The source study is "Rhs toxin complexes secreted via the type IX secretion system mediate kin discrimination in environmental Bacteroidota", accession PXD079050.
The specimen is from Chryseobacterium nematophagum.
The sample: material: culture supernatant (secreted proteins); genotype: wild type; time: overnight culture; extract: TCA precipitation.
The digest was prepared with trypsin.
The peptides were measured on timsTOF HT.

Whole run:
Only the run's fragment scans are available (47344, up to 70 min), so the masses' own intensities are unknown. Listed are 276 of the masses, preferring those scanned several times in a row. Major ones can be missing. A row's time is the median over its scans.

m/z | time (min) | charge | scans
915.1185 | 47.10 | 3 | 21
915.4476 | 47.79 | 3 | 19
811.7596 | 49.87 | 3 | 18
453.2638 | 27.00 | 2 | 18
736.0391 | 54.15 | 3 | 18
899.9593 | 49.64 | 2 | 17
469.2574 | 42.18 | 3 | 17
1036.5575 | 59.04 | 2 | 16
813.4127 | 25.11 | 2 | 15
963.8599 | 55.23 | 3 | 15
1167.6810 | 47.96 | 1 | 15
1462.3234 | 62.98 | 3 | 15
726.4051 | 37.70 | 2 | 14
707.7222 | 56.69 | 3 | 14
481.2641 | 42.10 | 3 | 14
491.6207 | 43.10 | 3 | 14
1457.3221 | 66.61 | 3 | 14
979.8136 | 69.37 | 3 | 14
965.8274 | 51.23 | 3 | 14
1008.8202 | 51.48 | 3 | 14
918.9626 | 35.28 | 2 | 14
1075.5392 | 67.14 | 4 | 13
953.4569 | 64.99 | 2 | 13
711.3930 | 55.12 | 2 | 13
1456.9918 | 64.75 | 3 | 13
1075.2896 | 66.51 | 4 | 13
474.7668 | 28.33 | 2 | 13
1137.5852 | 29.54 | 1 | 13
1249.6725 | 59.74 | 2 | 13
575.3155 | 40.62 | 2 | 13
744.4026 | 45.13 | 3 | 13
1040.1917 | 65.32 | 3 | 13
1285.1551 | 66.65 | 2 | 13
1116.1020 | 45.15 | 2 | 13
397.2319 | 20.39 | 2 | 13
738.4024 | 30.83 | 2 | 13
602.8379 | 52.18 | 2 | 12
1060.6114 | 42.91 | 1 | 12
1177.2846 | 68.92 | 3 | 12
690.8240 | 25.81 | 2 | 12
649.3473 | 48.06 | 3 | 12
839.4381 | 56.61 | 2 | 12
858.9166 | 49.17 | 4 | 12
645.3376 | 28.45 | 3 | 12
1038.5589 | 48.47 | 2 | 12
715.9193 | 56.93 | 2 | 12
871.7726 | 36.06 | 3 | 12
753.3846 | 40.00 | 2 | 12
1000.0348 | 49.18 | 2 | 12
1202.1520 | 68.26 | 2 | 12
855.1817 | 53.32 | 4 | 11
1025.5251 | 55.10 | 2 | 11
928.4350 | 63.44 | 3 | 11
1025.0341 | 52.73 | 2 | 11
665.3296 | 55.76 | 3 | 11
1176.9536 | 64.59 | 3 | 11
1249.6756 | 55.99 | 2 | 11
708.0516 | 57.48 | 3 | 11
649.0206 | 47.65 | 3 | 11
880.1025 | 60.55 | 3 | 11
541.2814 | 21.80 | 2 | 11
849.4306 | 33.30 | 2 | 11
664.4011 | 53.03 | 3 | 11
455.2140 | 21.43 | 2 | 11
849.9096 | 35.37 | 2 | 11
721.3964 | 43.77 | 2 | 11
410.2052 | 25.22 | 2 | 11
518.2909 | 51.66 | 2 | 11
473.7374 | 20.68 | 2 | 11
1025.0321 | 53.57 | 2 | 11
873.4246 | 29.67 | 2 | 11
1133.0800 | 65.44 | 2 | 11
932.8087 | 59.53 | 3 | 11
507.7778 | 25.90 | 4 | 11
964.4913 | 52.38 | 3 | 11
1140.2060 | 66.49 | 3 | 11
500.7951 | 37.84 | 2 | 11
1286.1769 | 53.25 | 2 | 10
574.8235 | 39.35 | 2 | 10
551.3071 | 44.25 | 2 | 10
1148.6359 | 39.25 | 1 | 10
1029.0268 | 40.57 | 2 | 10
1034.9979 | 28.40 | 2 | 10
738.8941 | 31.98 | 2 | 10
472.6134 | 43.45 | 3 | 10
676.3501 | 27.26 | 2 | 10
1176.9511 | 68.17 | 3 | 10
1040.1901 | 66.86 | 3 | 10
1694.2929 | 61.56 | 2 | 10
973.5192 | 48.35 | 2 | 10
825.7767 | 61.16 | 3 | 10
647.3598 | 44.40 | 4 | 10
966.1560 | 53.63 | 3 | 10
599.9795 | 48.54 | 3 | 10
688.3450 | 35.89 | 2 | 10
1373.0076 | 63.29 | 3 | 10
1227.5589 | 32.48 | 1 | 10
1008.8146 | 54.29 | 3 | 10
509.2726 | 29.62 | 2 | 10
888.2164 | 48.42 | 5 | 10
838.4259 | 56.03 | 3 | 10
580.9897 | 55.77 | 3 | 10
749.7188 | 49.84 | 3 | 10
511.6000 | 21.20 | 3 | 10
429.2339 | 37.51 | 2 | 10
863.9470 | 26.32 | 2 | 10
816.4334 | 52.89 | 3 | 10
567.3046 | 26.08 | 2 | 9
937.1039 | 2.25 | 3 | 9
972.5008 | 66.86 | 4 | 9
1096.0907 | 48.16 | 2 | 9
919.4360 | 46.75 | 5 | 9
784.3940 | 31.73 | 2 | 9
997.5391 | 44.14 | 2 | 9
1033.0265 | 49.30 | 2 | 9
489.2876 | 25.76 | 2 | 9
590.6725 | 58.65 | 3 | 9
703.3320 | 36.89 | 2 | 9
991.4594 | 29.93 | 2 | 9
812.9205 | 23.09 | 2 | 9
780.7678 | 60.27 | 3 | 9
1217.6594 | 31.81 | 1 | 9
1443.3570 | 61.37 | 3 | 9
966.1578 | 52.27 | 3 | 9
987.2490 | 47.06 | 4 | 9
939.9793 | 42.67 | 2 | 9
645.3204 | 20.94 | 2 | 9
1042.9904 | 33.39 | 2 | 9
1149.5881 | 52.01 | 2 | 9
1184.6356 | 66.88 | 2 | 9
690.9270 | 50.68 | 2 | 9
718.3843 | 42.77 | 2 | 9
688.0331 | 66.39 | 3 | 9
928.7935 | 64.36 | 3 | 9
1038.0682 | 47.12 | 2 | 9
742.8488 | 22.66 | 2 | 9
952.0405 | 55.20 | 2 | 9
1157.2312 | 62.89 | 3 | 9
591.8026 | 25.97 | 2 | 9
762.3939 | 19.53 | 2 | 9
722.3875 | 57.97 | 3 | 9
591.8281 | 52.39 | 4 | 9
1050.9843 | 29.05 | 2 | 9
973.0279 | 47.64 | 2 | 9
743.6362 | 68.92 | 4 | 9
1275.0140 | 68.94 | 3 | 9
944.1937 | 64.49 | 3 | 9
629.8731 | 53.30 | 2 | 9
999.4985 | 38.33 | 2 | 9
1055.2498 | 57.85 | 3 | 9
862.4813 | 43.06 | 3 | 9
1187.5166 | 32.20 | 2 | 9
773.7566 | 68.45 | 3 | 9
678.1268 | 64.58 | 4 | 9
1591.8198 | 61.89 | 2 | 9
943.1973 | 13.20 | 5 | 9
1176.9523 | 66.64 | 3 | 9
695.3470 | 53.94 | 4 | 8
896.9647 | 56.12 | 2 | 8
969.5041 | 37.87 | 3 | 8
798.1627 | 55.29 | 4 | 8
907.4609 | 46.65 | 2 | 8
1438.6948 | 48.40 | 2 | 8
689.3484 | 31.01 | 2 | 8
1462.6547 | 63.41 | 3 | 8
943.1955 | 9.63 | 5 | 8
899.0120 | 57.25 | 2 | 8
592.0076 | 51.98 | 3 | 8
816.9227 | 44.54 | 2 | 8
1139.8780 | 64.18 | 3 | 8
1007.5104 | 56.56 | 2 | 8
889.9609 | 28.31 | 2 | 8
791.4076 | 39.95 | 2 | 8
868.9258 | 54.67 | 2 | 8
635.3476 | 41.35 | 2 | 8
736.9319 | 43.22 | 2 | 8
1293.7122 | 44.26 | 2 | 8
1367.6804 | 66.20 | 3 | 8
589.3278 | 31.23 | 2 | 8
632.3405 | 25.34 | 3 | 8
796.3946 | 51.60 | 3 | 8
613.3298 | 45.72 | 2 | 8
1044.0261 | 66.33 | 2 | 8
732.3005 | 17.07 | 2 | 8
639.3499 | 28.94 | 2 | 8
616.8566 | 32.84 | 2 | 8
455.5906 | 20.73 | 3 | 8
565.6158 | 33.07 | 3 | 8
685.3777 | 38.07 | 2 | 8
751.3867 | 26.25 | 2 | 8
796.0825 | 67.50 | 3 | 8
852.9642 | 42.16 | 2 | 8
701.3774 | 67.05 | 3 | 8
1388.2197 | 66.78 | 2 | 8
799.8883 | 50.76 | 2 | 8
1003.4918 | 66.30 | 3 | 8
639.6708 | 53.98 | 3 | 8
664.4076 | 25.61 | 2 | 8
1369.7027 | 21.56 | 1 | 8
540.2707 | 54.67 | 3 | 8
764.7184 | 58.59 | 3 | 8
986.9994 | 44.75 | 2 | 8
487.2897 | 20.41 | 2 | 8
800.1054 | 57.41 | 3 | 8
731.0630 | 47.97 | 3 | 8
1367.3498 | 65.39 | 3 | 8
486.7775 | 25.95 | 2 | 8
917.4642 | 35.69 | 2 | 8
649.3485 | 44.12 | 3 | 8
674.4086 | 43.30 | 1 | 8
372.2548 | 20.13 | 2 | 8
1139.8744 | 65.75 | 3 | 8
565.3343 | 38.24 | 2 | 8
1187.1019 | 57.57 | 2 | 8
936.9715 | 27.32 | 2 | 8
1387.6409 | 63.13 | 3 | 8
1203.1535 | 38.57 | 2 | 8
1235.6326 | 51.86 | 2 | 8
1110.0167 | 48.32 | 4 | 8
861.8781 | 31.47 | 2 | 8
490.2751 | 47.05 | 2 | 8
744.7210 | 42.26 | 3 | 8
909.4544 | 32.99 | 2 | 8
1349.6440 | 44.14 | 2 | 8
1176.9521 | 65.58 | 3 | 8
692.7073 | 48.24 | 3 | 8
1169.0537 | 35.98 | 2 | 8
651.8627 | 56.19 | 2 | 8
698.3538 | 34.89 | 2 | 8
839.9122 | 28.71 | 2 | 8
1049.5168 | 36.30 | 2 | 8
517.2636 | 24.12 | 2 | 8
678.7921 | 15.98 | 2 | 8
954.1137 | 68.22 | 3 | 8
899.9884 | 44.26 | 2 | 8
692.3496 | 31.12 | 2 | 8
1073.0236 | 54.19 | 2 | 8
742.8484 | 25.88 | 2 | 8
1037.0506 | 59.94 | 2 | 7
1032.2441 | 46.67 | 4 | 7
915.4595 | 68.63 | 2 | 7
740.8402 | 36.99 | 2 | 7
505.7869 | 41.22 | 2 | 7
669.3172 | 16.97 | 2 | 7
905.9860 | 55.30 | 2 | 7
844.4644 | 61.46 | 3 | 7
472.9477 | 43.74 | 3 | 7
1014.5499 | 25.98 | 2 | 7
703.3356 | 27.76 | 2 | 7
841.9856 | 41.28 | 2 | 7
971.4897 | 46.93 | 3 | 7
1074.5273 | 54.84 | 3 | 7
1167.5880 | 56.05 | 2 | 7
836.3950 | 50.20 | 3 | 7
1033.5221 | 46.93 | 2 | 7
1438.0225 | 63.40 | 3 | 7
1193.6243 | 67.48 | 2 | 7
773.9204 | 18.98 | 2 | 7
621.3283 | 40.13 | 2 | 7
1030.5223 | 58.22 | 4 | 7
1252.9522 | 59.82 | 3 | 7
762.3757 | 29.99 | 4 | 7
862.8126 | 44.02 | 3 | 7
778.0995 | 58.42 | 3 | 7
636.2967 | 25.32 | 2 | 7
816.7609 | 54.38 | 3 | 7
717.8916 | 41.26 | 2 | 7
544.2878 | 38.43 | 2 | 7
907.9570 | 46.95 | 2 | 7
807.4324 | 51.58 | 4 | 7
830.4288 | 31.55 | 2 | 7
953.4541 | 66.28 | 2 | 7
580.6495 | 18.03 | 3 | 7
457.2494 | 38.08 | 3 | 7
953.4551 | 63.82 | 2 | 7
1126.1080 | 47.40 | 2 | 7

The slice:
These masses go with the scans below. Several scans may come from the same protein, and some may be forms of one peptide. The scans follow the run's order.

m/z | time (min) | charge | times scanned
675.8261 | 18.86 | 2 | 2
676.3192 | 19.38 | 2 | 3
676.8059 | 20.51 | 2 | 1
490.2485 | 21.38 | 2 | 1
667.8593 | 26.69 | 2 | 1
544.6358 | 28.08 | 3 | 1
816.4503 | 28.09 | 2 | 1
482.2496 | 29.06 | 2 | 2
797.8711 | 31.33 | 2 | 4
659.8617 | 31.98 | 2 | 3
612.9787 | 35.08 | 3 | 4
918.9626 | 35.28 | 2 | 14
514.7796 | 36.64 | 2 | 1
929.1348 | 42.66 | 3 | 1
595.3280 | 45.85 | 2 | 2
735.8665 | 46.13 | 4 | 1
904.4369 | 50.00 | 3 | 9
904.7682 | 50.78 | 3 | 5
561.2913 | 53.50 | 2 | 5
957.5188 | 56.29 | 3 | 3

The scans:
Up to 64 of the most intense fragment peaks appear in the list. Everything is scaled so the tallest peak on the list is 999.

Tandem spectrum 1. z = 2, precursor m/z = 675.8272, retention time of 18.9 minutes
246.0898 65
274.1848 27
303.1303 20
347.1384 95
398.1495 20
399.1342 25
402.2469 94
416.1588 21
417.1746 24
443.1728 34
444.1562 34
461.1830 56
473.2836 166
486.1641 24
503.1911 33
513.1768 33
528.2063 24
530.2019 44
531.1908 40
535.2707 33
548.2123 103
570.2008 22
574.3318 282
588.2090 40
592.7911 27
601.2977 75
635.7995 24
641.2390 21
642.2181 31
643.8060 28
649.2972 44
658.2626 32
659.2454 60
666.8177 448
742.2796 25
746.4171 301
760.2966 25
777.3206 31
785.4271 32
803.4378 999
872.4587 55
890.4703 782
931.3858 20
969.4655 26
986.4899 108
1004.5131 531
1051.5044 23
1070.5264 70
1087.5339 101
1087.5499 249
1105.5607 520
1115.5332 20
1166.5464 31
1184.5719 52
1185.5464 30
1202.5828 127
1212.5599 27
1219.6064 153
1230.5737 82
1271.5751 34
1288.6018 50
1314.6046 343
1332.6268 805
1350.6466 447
Putative IDs:
1. MNTNSGATTAQVR	99%
From: T9SS C-terminal target domain-containing protein (D1632_18005, A0A3M7L8A7)
Explained peaks:
b2	246.0898
y2	274.1848
TNS internal	303.1303
b3	347.1384
y3	402.2469
NTNS internal	417.1746
b4-18	443.1728
b4-17	444.1562
b4	461.1830
y4	473.2836
b5-18	530.2019
b5-17	531.1908
b5	548.2123
y5	574.3318
b6-17	588.2090
y12-18^2	601.2977
b7-18	658.2626
b7-17	659.2454
parent-18^2	666.8177
y7	746.4171
b8-17	760.2966
b8	777.3206
y8-18	785.4271
y8	803.4378
y9-18	872.4587
y9	890.4703
y10	1004.5131
y11-18	1087.5499
y11	1105.5607
y12-17	1202.5828
y12	1219.6064
parent	1350.6466

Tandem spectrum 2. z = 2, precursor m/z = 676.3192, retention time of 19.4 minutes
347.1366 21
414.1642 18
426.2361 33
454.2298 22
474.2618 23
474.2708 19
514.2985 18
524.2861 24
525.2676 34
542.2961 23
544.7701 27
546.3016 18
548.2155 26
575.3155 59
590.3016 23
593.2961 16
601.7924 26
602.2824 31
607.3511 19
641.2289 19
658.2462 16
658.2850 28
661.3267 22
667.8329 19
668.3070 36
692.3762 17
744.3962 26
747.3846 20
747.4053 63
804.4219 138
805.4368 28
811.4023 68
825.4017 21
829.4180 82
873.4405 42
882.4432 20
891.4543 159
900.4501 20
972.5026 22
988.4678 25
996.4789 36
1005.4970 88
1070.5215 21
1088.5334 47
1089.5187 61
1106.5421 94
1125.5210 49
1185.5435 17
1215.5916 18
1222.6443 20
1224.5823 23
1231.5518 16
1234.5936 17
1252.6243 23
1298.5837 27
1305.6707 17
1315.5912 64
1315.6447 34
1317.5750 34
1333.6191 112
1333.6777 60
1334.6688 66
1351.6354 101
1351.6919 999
Against scan 1, this peptide measures about 0.98 Da heavier. The peaks in common include that scan's b3 and b5. Shifted by that mass: scan 1's y4 to 474.2708, y5 to 575.3155, y7 to 747.4053, y8 to 804.4219, y9 to 891.4543.
Putative IDs:
1. MNTNSGATTAQ[+0.9840]VR	95%
From: T9SS C-terminal target domain-containing protein (D1632_18005, A0A3M7L8A7)
Explained peaks:
b3	347.1366
y4	474.2708
y11-18^2	544.7701
b5	548.2155
y5	575.3155
y12-18^2	601.7924
y12-17^2	602.2824
y7	747.4053
y8	804.4219
y9-18	873.4405
y9	891.4543
y10-17	988.4678
y10	1005.4970
y11-18	1088.5334
y11-17	1089.5187
y11	1106.5421
parent	1351.6354

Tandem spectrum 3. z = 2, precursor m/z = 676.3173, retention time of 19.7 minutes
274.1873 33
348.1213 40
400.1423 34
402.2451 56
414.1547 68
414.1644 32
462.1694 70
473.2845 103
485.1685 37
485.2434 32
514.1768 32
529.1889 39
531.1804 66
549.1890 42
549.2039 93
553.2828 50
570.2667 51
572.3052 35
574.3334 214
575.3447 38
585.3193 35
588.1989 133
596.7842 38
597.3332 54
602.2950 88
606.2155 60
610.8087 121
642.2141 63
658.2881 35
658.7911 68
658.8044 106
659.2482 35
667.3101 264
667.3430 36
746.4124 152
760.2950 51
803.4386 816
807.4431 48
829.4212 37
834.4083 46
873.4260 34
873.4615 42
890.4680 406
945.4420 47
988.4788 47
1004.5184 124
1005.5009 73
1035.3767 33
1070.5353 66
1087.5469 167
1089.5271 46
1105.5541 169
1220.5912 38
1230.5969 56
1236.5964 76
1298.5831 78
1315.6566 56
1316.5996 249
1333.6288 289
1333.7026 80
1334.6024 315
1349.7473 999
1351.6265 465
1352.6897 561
Compared with scan 1, the neutral mass is about 0.98 Da heavier. The peaks in common include scan 1's y3, y4, y5, y7, y8, y9, y10 and y11. Moved by the same mass: scan 1's b3 to 348.1213, b4 to 462.1694, b5 to 549.2039, y12 to 1220.5912.
Putative IDs:
1. MN[+0.9840]TNSGATTAQVR	99%
From: T9SS C-terminal target domain-containing protein (D1632_18005, A0A3M7L8A7)
Explained peaks:
y2	274.1873
b3	348.1213
y3	402.2451
b4	462.1694
y4	473.2845
b5-18	531.1804
b5	549.2039
y11^2	553.2828
y5	574.3334
b6-18	588.1989
y12-17^2	602.2950
b6	606.2155
y12^2	610.8087
b7-18	659.2482
parent-18^2	667.3101
y7	746.4124
b8-18	760.2950
y8	803.4386
y9-17	873.4260
y9	890.4680
y10	1004.5184
y11-18	1087.5469
y11	1105.5541
y12	1220.5912
parent	1351.6265

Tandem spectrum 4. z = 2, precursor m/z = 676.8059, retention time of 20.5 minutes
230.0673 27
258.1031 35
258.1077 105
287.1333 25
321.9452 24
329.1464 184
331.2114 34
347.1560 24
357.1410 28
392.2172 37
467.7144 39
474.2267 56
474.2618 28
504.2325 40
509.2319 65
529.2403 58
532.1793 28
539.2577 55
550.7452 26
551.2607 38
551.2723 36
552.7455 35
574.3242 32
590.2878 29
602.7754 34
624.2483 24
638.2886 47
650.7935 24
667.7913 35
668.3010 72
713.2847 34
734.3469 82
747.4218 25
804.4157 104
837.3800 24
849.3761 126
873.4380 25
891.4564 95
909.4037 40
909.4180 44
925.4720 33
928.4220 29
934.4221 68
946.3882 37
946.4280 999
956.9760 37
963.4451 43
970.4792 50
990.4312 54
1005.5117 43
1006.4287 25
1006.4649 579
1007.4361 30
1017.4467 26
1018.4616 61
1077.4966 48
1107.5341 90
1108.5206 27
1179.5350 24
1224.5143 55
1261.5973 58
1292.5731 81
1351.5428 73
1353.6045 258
Putative IDs:
1. MNTN[+0.9840]SGATTAQ[+0.9840]VR	50%
2. another sequence or form	50%
From: T9SS C-terminal target domain-containing protein (D1632_18005, A0A3M7L8A7), if the peptide is right
Explained peaks:
y4	474.2618
b5-17	532.1793
y12-17^2	602.7754
parent-18^2	667.7913
parent-17^2	668.3010
y8	804.4157
y9-18	873.4380
y9	891.4564
y10	1006.4649
y11	1107.5341

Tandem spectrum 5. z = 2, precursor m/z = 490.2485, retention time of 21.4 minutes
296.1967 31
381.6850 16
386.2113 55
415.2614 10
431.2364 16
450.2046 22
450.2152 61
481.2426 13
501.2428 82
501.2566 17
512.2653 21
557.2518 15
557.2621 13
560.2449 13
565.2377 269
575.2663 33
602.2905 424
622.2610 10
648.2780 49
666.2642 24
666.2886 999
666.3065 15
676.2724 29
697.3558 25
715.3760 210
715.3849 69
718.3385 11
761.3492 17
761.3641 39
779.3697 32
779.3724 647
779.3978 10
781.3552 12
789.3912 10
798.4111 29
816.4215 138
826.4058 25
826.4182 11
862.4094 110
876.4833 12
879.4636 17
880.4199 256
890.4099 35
Putative IDs:
1. VTITDM[+15.9949]AGR	99%
From: T9SS C-terminal target domain-containing protein (D1632_18005, A0A3M7L8A7)
Explained peaks:
b3-18	296.1967
b4	415.2614
y4	450.2152
parent-18^2	481.2426
y5-64	501.2428
b5-18	512.2653
y5	565.2377
y6-64	602.2905
y6-18	648.2780
y6	666.2886
y7-64	715.3760
y7-18	761.3641
y7	779.3724
y8-64	816.4215
y8-18	862.4094
y8	880.4199

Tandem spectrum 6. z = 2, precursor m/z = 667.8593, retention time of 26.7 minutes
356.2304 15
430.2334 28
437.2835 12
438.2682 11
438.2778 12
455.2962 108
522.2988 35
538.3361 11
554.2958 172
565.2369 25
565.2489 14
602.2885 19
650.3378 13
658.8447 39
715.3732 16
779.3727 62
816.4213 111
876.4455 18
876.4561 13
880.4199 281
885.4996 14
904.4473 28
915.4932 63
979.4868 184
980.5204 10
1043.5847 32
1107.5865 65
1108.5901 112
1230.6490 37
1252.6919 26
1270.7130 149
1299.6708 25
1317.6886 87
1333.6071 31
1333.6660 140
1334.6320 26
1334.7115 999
Against scan 5, this peptide measures about 355.22 Da heavier. The peaks in common include that scan's y5, y7 and y8.
Putative IDs:
1. NIKVTITDM[+15.9949]AGR	99%
From: T9SS C-terminal target domain-containing protein (D1632_18005, A0A3M7L8A7)
Explained peaks:
b3	356.2304
b4-18	437.2835
b4-17	438.2682
b4	455.2962
y10-64^2	522.2988
b5-18	538.3361
y10^2	554.2958
y5	565.2369
y6-64	602.2885
parent-18^2	658.8447
y7-64	715.3732
y7	779.3727
y8-64	816.4213
y8	880.4199
b8	885.4996
y9-64	915.4932
y9	979.4868
y10-64	1043.5847
y10	1107.5865
parent	1334.7115

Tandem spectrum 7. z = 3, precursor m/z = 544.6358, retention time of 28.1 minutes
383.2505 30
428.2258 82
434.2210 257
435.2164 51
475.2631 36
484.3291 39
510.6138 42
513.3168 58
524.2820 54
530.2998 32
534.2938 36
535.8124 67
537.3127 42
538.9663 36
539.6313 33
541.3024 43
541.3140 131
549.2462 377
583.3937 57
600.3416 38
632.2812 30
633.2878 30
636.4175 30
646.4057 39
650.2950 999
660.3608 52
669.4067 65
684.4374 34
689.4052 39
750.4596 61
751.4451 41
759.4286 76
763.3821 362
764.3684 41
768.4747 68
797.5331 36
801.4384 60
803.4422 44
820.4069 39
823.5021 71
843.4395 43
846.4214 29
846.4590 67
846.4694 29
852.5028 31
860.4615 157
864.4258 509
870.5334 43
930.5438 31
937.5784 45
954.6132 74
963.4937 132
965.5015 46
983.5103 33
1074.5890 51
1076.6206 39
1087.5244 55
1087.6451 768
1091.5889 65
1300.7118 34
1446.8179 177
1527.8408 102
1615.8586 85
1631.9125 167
Putative IDs:
1. NAKNIKVTITDMAGR	99%
From: T9SS C-terminal target domain-containing protein (D1632_18005, A0A3M7L8A7)
Explained peaks:
b4	428.2258
y4	434.2210
KNIK internal	484.3291
a5	513.3168
b5-17	524.2820
parent-17^3	538.9663
b5	541.3140
y5	549.2462
y6-18	632.2812
y6	650.2950
b6	669.4067
b7-18	750.4596
b7-17	751.4451
y14^2	759.4286
y7	763.3821
b7	768.4747
y8-18	846.4214
b8-17	852.5028
y8	864.4258
y9	963.4937
y10	1091.5889
y12-18	1300.7118
y13	1446.8179

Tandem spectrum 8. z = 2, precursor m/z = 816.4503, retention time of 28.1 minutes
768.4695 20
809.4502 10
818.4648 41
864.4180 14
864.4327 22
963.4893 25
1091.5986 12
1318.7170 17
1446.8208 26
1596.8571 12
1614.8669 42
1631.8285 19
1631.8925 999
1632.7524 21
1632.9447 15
The same neutral mass as scan 7, in a different charge state and at about the same time. Recurring here: scan 7's b7, y8, y9, y10 and y13.
Putative IDs:
1. NAKNIKVTITDMAGR	90%
From: T9SS C-terminal target domain-containing protein (D1632_18005, A0A3M7L8A7)
Explained peaks:
b7	768.4695
y8	864.4180
y9	963.4893
y10	1091.5986
y12	1318.7170
y13	1446.8208
parent	1631.8925

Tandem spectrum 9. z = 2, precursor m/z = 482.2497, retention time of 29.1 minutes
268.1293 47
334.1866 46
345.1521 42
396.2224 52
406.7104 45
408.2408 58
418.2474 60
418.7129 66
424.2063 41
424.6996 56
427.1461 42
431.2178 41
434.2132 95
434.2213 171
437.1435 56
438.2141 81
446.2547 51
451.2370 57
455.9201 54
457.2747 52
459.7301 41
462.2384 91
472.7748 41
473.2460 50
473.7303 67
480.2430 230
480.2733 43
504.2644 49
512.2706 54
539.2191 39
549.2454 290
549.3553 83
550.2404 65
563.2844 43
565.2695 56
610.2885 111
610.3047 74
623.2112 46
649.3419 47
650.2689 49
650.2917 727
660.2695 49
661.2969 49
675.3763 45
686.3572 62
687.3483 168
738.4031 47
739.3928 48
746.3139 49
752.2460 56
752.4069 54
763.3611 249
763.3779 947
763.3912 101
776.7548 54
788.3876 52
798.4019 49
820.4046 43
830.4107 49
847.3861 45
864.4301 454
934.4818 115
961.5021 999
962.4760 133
Against scan 5, this peptide measures about 16.00 Da lighter. Moved by the same mass: that scan's y4 to 434.2213, y5 to 549.2454, y6 to 650.2917, y7 to 763.3779, y8 to 864.4301.
Putative IDs:
1. VTITDMAGR	99%
From: T9SS C-terminal target domain-containing protein (D1632_18005, A0A3M7L8A7)
Explained peaks:
y8-17^2	424.2063
TITD internal	431.2178
y4	434.2213
parent-18^2	473.2460
parent-17^2	473.7303
b5-18	512.2706
y5	549.2454
y6	650.2917
y7	763.3779
y8-17	847.3861
y8	864.4301

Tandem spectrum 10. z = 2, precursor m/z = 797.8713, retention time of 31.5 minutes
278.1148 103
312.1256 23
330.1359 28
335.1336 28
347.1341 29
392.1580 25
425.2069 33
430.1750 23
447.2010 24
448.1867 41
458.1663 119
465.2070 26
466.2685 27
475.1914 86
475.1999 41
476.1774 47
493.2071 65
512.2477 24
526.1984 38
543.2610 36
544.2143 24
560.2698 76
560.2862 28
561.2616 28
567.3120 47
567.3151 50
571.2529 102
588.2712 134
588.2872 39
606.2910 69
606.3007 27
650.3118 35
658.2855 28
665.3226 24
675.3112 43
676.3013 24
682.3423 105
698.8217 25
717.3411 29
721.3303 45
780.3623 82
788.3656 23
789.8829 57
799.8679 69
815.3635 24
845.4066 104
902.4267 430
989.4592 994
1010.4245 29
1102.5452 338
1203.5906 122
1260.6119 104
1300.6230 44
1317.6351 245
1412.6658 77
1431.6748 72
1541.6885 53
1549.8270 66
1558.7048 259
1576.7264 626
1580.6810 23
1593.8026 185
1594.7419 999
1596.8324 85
Putative IDs:
1. YNGGTISGYDTYGVK	99%
From: T9SS C-terminal target domain-containing protein (D1632_18005, A0A3M7L8A7)
Explained peaks:
b2	278.1148
b3	335.1336
b4	392.1580
a5	465.2070
y4	466.2685
b5-18	475.1914
b5-17	476.1774
b5	493.2071
y10-17^2	543.2610
y5	567.3151
b6	606.2910
y13-18^2	650.3118
b7-18	675.3112
b7-17	676.3013
y6	682.3423
y7	845.4066
y8	902.4267
y9	989.4592
b10-18	1010.4245
y10	1102.5452
y11	1203.5906
y12	1260.6119
y13	1317.6351
y14	1431.6748
parent	1594.7419

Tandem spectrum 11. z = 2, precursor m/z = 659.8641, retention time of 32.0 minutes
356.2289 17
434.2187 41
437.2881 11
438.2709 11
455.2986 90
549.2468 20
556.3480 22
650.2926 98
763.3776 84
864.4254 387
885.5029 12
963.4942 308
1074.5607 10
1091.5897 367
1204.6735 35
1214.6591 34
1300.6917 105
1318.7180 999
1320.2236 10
Against scan 6, this peptide measures about 15.99 Da lighter. Recurring here: scan 6's b3, b4 and b8. Shifted by that mass: scan 6's y5 to 549.2468, y7 to 763.3776, y8 to 864.4254, y9 to 963.4942, y10 to 1091.5897.
Putative IDs:
1. NIKVTITDMAGR	99%
From: T9SS C-terminal target domain-containing protein (D1632_18005, A0A3M7L8A7)
Explained peaks:
b3	356.2289
y4	434.2187
b4-18	437.2881
b4-17	438.2709
b4	455.2986
y5	549.2468
b5	556.3480
y6	650.2926
y7	763.3776
y8	864.4254
b8	885.5029
y9	963.4942
y10-17	1074.5607
y10	1091.5897
y11	1204.6735
parent	1318.7180

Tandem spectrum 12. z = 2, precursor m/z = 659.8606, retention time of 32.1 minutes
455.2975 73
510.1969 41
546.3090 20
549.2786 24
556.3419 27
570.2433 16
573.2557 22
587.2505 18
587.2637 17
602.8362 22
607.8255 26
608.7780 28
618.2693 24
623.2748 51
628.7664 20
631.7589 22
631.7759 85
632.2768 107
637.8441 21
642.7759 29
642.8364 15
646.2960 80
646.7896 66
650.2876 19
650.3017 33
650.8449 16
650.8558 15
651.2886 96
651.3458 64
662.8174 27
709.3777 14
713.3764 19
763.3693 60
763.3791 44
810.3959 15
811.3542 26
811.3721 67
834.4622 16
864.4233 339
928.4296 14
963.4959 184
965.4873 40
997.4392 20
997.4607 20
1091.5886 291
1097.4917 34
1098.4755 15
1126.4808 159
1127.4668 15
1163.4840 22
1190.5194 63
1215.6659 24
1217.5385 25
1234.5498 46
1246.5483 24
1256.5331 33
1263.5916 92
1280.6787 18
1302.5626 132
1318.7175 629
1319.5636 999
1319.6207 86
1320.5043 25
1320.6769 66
Same precursor as scan 11 and at about the same time. Recurring here: that scan's b4, b5, y6, y7, y8, y9 and y10.
Putative IDs:
1. NIKVTITDMAGR	99%
From: T9SS C-terminal target domain-containing protein (D1632_18005, A0A3M7L8A7)
Explained peaks:
b4	455.2975
b5	556.3419
y11^2	602.8362
y6-18	632.2768
y6	650.2876
parent-18^2	650.8558
parent-17^2	651.3458
y7	763.3791
y8	864.4233
y9	963.4959
y10	1091.5886
parent	1318.7175

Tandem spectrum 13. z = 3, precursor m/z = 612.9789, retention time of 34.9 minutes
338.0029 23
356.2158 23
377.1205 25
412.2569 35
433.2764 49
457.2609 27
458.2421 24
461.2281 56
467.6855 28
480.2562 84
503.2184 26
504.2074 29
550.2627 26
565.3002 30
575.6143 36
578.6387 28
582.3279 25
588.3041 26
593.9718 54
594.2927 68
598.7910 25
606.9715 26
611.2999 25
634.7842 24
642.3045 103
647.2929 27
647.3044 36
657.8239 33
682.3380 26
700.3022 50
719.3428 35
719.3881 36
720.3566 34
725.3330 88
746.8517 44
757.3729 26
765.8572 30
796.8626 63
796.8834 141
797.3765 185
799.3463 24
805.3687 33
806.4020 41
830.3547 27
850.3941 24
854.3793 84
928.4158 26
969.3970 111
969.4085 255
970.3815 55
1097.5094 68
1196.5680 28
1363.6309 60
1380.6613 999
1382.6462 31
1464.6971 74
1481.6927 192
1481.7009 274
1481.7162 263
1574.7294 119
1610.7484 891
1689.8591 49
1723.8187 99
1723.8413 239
Putative IDs:
1. LIETPSVKDEMNGTFR	99%
From: T9SS C-terminal target domain-containing protein (D1632_18005, A0A3M7L8A7)
Explained peaks:
b3	356.2158
PSVK internal	412.2569
b4	457.2609
y4	480.2562
KDEM internal	504.2074
y5	594.2927
y10^2	598.7910
parent-18^3	606.9715
y11^2	642.3045
y6	725.3330
y14-18^2	796.8626
y14-17^2	797.3765
y7	854.3793
y8	969.4085
y9	1097.5094
y10	1196.5680
y12-17	1363.6309
y12	1380.6613
y13-17	1464.6971
y13	1481.7009
y14	1610.7484
y15	1723.8413

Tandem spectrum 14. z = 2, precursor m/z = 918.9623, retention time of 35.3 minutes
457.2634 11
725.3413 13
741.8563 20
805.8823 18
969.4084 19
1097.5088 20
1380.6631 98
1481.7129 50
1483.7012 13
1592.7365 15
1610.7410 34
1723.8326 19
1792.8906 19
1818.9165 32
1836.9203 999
The same neutral mass as scan 13, in a different charge state and at about the same time. Shared peaks include that scan's b4, y6, y8, y9, y12, y13, y14 and y15.
Putative IDs:
1. LIETPSVKDEMNGTFR	90%
From: T9SS C-terminal target domain-containing protein (D1632_18005, A0A3M7L8A7)
Explained peaks:
b4	457.2634
y6	725.3413
y14^2	805.8823
y8	969.4084
y9	1097.5088
y12	1380.6631
y13	1481.7129
y14-18	1592.7365
y14	1610.7410
y15	1723.8326
parent	1836.9203

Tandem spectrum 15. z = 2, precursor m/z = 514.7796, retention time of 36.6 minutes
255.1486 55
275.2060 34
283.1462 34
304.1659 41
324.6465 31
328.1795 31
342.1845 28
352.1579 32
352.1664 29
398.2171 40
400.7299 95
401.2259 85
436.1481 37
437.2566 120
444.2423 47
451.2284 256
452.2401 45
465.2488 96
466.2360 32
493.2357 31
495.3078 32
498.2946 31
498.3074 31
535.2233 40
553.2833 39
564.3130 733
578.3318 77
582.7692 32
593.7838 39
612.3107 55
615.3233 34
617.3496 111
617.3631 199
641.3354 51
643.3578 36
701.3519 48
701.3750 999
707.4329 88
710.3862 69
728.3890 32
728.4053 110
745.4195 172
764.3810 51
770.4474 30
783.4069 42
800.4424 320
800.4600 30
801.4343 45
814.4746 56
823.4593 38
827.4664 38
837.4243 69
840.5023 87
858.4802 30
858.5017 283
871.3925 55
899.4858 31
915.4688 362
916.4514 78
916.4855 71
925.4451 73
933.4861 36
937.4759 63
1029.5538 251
Putative IDs:
1. LDVHLFER	99%
From: Gliding motility protein GldL (gldL, A0A3M7LC09)
Explained peaks:
y2	304.1659
y5-18^2	342.1845
HLF internal	398.2171
y6^2	400.7299
y3	451.2284
b4	465.2488
y4	564.3130
b5	578.3318
y5	701.3750
y6-17	783.4069
y6	800.4424
y7	915.4688

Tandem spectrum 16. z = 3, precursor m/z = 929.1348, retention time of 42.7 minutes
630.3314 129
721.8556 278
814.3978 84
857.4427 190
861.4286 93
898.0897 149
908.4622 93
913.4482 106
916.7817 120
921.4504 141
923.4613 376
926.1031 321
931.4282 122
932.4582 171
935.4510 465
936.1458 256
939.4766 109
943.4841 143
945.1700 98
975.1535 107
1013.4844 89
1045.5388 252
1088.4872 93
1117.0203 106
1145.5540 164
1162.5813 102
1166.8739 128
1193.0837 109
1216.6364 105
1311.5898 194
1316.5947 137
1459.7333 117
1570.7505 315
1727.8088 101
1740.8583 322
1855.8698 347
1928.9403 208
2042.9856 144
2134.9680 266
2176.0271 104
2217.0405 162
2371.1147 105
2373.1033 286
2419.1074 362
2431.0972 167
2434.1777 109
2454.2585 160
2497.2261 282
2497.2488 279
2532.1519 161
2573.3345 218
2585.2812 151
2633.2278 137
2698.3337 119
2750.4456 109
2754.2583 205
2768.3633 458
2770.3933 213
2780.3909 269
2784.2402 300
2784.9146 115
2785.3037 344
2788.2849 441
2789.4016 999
Putative IDs:
1. SIEHSEKFNQELQGLTSNLNNLNR	90%
From: Gliding motility protein GldL (gldL, A0A3M7LC09)
Explained peaks:
y5	630.3314
b12^2	721.8556
b14^2	814.3978
y7	857.4427
b16^2	921.4504
parent-17^3	923.4613
b18-17^2	1013.4844
y9	1045.5388
b11-18	1311.5898
b13	1570.7505
b15	1740.8583
b17	1928.9403
b18	2042.9856
b22	2497.2261
y22	2585.2812
y23	2698.3337

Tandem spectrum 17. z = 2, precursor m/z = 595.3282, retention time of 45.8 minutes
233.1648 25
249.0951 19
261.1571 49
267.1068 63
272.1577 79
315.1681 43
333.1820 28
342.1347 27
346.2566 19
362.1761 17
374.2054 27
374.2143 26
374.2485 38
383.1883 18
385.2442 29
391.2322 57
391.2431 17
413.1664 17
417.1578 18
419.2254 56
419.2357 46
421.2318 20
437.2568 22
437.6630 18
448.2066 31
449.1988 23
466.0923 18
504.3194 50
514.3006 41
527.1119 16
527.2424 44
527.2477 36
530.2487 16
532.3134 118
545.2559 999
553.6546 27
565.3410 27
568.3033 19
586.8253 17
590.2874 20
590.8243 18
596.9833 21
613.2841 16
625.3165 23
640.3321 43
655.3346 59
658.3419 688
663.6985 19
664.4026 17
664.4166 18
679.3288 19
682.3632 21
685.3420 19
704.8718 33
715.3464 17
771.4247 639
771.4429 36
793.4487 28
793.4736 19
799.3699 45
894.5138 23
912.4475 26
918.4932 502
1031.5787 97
Putative IDs:
1. SALITGADSGIGK	75%
2. SALITGDASGIGK	15%
These differ by one swap of neighbours.
From: SDR family oxidoreductase (D1632_07595, A0A3M7LBX9), if the peptide is right
Explained peaks (top candidate):
b3	272.1577
y7-18^2	315.1681
b4	385.2442
y10	918.4932
y11	1031.5787

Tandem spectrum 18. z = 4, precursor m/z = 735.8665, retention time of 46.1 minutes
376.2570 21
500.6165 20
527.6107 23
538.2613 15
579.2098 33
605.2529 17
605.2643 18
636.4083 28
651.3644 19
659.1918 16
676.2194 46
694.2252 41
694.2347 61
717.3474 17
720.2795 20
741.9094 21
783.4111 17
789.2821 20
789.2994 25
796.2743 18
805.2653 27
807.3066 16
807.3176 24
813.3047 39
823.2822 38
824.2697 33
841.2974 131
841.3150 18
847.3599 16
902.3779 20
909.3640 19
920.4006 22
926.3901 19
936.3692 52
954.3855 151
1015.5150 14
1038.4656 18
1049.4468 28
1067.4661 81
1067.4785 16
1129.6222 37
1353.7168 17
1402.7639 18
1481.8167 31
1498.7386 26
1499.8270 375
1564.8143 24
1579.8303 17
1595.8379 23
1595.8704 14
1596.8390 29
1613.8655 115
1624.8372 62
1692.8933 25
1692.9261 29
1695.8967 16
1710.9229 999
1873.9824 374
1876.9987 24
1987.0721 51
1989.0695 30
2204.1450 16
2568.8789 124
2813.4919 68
Putative IDs:
1. FSDNDDFIIYPNPTTAHQDIFIKTK	99%
From: T9SS C-terminal target domain-containing protein (D1632_18005, A0A3M7L8A7)
Explained peaks:
y3	376.2570
y13^3	500.6165
b5	579.2098
y5	636.4083
y11^2	651.3644
b6-18	676.2194
b6	694.2347
y13-17^2	741.9094
a7	813.3047
b7-18	823.2822
b7-17	824.2697
b7	841.2974
a8	926.3901
b8-18	936.3692
b8	954.3855
b9-18	1049.4468
b9	1067.4661
y9	1129.6222
y12	1402.7639
y13-18	1481.8167
y13	1499.8270
y14-18	1595.8379
y14-17	1596.8390
y14	1613.8655
y15-18	1692.8933
y15	1710.9229
y16	1873.9824
y17	1987.0721

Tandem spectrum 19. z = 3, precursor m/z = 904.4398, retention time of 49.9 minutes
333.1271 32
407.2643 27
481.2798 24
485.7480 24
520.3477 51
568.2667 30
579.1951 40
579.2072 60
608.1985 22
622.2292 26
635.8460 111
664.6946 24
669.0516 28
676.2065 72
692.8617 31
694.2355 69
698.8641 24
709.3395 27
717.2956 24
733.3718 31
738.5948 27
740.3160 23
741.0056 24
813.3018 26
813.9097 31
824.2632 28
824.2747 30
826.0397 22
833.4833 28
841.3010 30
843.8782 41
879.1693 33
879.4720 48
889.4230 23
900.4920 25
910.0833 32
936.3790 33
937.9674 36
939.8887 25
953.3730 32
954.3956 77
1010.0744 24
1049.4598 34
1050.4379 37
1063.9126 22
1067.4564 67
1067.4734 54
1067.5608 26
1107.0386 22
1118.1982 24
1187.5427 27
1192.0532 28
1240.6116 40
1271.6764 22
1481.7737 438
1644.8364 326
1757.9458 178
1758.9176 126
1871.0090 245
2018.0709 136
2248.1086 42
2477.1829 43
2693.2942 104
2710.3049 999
Relative to scan 18, this peptide measures about 229.14 Da lighter. Shared peaks include scan 18's b5, b6, b7, b8 and b9. Shifted by that mass: that scan's y5 to 407.2643 (y3 here), y9 to 900.4920 (y7 here), y15 to 1481.7737 (y13 here), y16 to 1644.8364 (y14 here), y17 to 1757.9458 (y15 here).
Putative IDs:
1. FSDNDDFIIYPNPTTAHQDIFIK	99%
From: T9SS C-terminal target domain-containing protein (D1632_18005, A0A3M7L8A7)
Explained peaks:
y3	407.2643
y4	520.3477
b5	579.2072
y11^2	635.8460
y12^2	692.8617
b6	694.2355
a7	813.3018
y14-18^2	813.9097
b7-17	824.2747
b7	841.3010
y15^2	879.4720
y7	900.4920
b8-18	936.3790
b8	954.3956
b9-18	1049.4598
b9-17	1050.4379
b9	1067.4734
y13	1481.7737
y14	1644.8364
y15	1757.9458
y16	1871.0090
y17	2018.0709
y19	2248.1086
y21	2477.1829

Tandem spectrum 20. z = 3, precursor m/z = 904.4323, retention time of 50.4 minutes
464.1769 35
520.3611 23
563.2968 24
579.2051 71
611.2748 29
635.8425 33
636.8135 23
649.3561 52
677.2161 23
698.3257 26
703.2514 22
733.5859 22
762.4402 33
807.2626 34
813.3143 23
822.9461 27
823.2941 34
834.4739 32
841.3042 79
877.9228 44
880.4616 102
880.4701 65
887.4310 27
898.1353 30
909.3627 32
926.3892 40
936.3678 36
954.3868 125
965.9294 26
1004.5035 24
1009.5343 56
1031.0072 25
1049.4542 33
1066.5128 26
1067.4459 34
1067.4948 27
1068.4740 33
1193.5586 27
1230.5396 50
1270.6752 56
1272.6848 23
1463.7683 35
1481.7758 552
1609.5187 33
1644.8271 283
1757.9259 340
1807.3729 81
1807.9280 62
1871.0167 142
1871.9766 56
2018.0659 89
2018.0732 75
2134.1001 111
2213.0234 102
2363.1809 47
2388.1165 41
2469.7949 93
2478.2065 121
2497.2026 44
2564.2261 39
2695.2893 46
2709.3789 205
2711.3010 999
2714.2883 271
The same precursor as scan 19 and at about the same time. The peaks in common include that scan's b7, b8, y11^2, y13, y14, y15, y16 and y17.
Putative IDs:
1. FSDNDDFIIYPNPTTAHQDIFIK	90%
From: T9SS C-terminal target domain-containing protein (D1632_18005, A0A3M7L8A7)
Explained peaks:
b4	464.1769
b5	579.2051
y11^2	635.8425
b6-17	677.2161
b7-18	823.2941
b7	841.3042
a8	926.3892
b8-18	936.3678
b8	954.3868
b17-18^2	965.9294
y17^2	1009.5343
b9-18	1049.4542
b10	1230.5396
y11	1270.6752
y13-18	1463.7683
y13	1481.7758
y14	1644.8271
y15	1757.9259
y16	1871.0167
y17	2018.0732
y22	2564.2261
parent	2711.3010

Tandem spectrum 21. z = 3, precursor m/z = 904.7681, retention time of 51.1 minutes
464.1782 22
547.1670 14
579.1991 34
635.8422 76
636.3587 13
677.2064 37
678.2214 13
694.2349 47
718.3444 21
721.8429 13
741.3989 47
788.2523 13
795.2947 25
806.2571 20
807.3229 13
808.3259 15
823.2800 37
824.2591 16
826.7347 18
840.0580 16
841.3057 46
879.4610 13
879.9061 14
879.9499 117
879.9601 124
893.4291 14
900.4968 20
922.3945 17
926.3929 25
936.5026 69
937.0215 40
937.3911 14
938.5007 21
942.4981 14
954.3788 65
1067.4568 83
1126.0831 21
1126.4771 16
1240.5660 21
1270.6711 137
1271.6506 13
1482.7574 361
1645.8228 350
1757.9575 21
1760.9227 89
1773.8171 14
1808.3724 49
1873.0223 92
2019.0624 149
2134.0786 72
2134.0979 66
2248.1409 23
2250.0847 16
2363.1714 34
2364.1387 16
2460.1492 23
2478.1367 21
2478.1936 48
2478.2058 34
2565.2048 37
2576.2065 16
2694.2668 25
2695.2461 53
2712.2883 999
Relative to scan 19, the neutral mass is about 0.98 Da heavier. Recurring here: that scan's b5, b6, b7, b8, b9, y7 and y11^2. Moved by the same mass, divided by the ion's charge: that scan's y13 to 1482.7574, y14 to 1645.8228, y15^2 to 879.9601, y17 to 2019.0624, y21 to 2478.1936.
Putative IDs:
1. FSDNDDFIIYPN[+0.9840]PTTAHQDIFIK	98%
From: T9SS C-terminal target domain-containing protein (D1632_18005, A0A3M7L8A7)
Explained peaks:
b4	464.1782
b5	579.1991
y11^2	635.8422
b6-17	677.2064
b6	694.2349
b7-18	823.2800
b7-17	824.2591
y21^3	826.7347
b7	841.3057
y15^2	879.9601
y7	900.4968
a8	926.3929
y16^2	936.5026
b8	954.3788
b9	1067.4568
y11	1270.6711
y13	1482.7574
y14	1645.8228
y17	2019.0624
y18	2134.0786
y20	2363.1714
y21-18	2460.1492
y21	2478.1936
y22	2565.2048
parent	2712.2883

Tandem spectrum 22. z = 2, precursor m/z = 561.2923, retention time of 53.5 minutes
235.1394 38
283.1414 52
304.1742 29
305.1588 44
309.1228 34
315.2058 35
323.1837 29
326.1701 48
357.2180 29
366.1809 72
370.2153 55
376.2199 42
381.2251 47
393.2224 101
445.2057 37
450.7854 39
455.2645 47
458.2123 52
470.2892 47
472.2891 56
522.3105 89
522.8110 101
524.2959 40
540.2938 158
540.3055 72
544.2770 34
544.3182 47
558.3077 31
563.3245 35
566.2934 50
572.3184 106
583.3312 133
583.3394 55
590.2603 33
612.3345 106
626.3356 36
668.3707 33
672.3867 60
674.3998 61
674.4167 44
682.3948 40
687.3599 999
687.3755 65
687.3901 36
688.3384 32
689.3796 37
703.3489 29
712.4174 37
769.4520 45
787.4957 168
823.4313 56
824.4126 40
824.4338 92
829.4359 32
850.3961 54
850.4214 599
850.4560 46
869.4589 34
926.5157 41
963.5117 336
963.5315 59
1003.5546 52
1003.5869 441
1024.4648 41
Putative IDs:
1. SALYFFAFR	99%
From: T9SS C-terminal target domain-containing protein (D1632_18005, A0A3M7L8A7)
Explained peaks:
y2-18	304.1742
y2-17	305.1588
FFA internal	366.1809
y3	393.2224
y4	540.2938
y5	687.3599
y6	850.4214
y7	963.5117

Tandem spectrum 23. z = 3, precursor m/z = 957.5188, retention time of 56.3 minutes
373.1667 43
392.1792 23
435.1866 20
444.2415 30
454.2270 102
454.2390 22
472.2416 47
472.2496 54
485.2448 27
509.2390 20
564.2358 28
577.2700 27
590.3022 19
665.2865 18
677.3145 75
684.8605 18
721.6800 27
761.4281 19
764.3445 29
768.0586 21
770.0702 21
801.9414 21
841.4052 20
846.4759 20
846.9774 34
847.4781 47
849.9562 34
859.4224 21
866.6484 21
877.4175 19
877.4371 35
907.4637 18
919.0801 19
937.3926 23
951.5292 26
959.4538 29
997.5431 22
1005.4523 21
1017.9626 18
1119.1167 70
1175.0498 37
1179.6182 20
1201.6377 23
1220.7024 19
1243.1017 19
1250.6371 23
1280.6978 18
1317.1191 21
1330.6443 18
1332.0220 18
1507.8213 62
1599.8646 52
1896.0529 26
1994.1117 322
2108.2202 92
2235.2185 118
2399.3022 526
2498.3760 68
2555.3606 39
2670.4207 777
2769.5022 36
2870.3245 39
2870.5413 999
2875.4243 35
Putative IDs:
1. TVN[+0.9840]GVYEIPVVVHVIAPTGASLGTAYNK	85%
2. another sequence or form	15%
From: T9SS C-terminal target domain-containing protein (D1632_18005, A0A3M7L8A7)
Explained peaks:
b4	373.1667
N[+0.9840]GVY internal	435.1866
b5-18	454.2270
b5	472.2416
y12^2	590.3022
b7	764.3445
b15-18^2	801.9414
b16^2	846.4759
b16^2+i	846.9774
b16^2+2i	847.4781
y17^2	849.9562
b8-18	859.4224
b8	877.4371
y9-17	907.4637
parent-18^3	951.5292
y20^2	997.5431
y12	1179.6182
y13	1250.6371
b14	1507.8213
y16	1599.8646
y20	1994.1117
y23	2399.3022
y24	2498.3760
y25	2555.3606
y26	2670.4207
y27	2769.5022
parent	2870.5413

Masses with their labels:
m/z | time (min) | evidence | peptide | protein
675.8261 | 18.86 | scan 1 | MNTNSGATTAQVR | T9SS C-terminal target domain-containing protein (A0A3M7L8A7)
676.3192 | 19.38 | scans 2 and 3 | MN[+0.9840]TNSGATTAQVR | T9SS C-terminal target domain-containing protein (A0A3M7L8A7)
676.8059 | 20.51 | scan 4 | MNTN[+0.9840]SGATTAQ[+0.9840]VR (only a guess) | T9SS C-terminal target domain-containing protein (A0A3M7L8A7), if the peptide is right
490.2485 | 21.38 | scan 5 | VTITDM[+15.9949]AGR | T9SS C-terminal target domain-containing protein (A0A3M7L8A7)
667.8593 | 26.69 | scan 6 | NIKVTITDM[+15.9949]AGR | T9SS C-terminal target domain-containing protein (A0A3M7L8A7)
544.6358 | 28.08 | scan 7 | NAKNIKVTITDMAGR | T9SS C-terminal target domain-containing protein (A0A3M7L8A7)
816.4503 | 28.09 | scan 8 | NAKNIKVTITDMAGR | T9SS C-terminal target domain-containing protein (A0A3M7L8A7)
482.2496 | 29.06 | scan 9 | VTITDMAGR | T9SS C-terminal target domain-containing protein (A0A3M7L8A7)
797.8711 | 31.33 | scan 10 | YNGGTISGYDTYGVK | T9SS C-terminal target domain-containing protein (A0A3M7L8A7)
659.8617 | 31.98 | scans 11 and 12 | NIKVTITDMAGR | T9SS C-terminal target domain-containing protein (A0A3M7L8A7)
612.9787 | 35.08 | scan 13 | LIETPSVKDEMNGTFR | T9SS C-terminal target domain-containing protein (A0A3M7L8A7)
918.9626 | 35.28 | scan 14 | LIETPSVKDEMNGTFR | T9SS C-terminal target domain-containing protein (A0A3M7L8A7)
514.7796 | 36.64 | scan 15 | LDVHLFER | gldL
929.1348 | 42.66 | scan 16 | SIEHSEKFNQELQGLTSNLNNLNR | gldL
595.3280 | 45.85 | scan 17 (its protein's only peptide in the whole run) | SALITGADSGIGK (uncertain) | SDR family oxidoreductase (A0A3M7LBX9), if the peptide is right (rests on one peptide)
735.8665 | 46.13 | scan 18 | FSDNDDFIIYPNPTTAHQDIFIKTK | T9SS C-terminal target domain-containing protein (A0A3M7L8A7)
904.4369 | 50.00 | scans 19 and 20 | FSDNDDFIIYPNPTTAHQDIFIK | T9SS C-terminal target domain-containing protein (A0A3M7L8A7)
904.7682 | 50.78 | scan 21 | FSDNDDFIIYPN[+0.9840]PTTAHQDIFIK | T9SS C-terminal target domain-containing protein (A0A3M7L8A7)
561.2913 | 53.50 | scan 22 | SALYFFAFR | T9SS C-terminal target domain-containing protein (A0A3M7L8A7)
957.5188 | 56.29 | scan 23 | TVN[+0.9840]GVYEIPVVVHVIAPTGASLGTAYNK | T9SS C-terminal target domain-containing protein (A0A3M7L8A7)

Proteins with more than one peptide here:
- Scans 1, 2, 3, 5, 6, 7, 8, 9, 10, 11, 12, 13, 14, 18, 19, 20, 21, 22 and 23: 10 peptides of T9SS C-terminal target domain-containing protein (D1632_18005, A0A3M7L8A7). These scans cover residues 68-95, 153-180, 340-348 and 541-596 of its 624 residues. Scan 4 may belong here too.
- Scans 15 and 16: 2 peptides of Gliding motility protein GldL (gldL, A0A3M7LC09). These scans cover residues 119-126 and 196-219 of its 230 residues.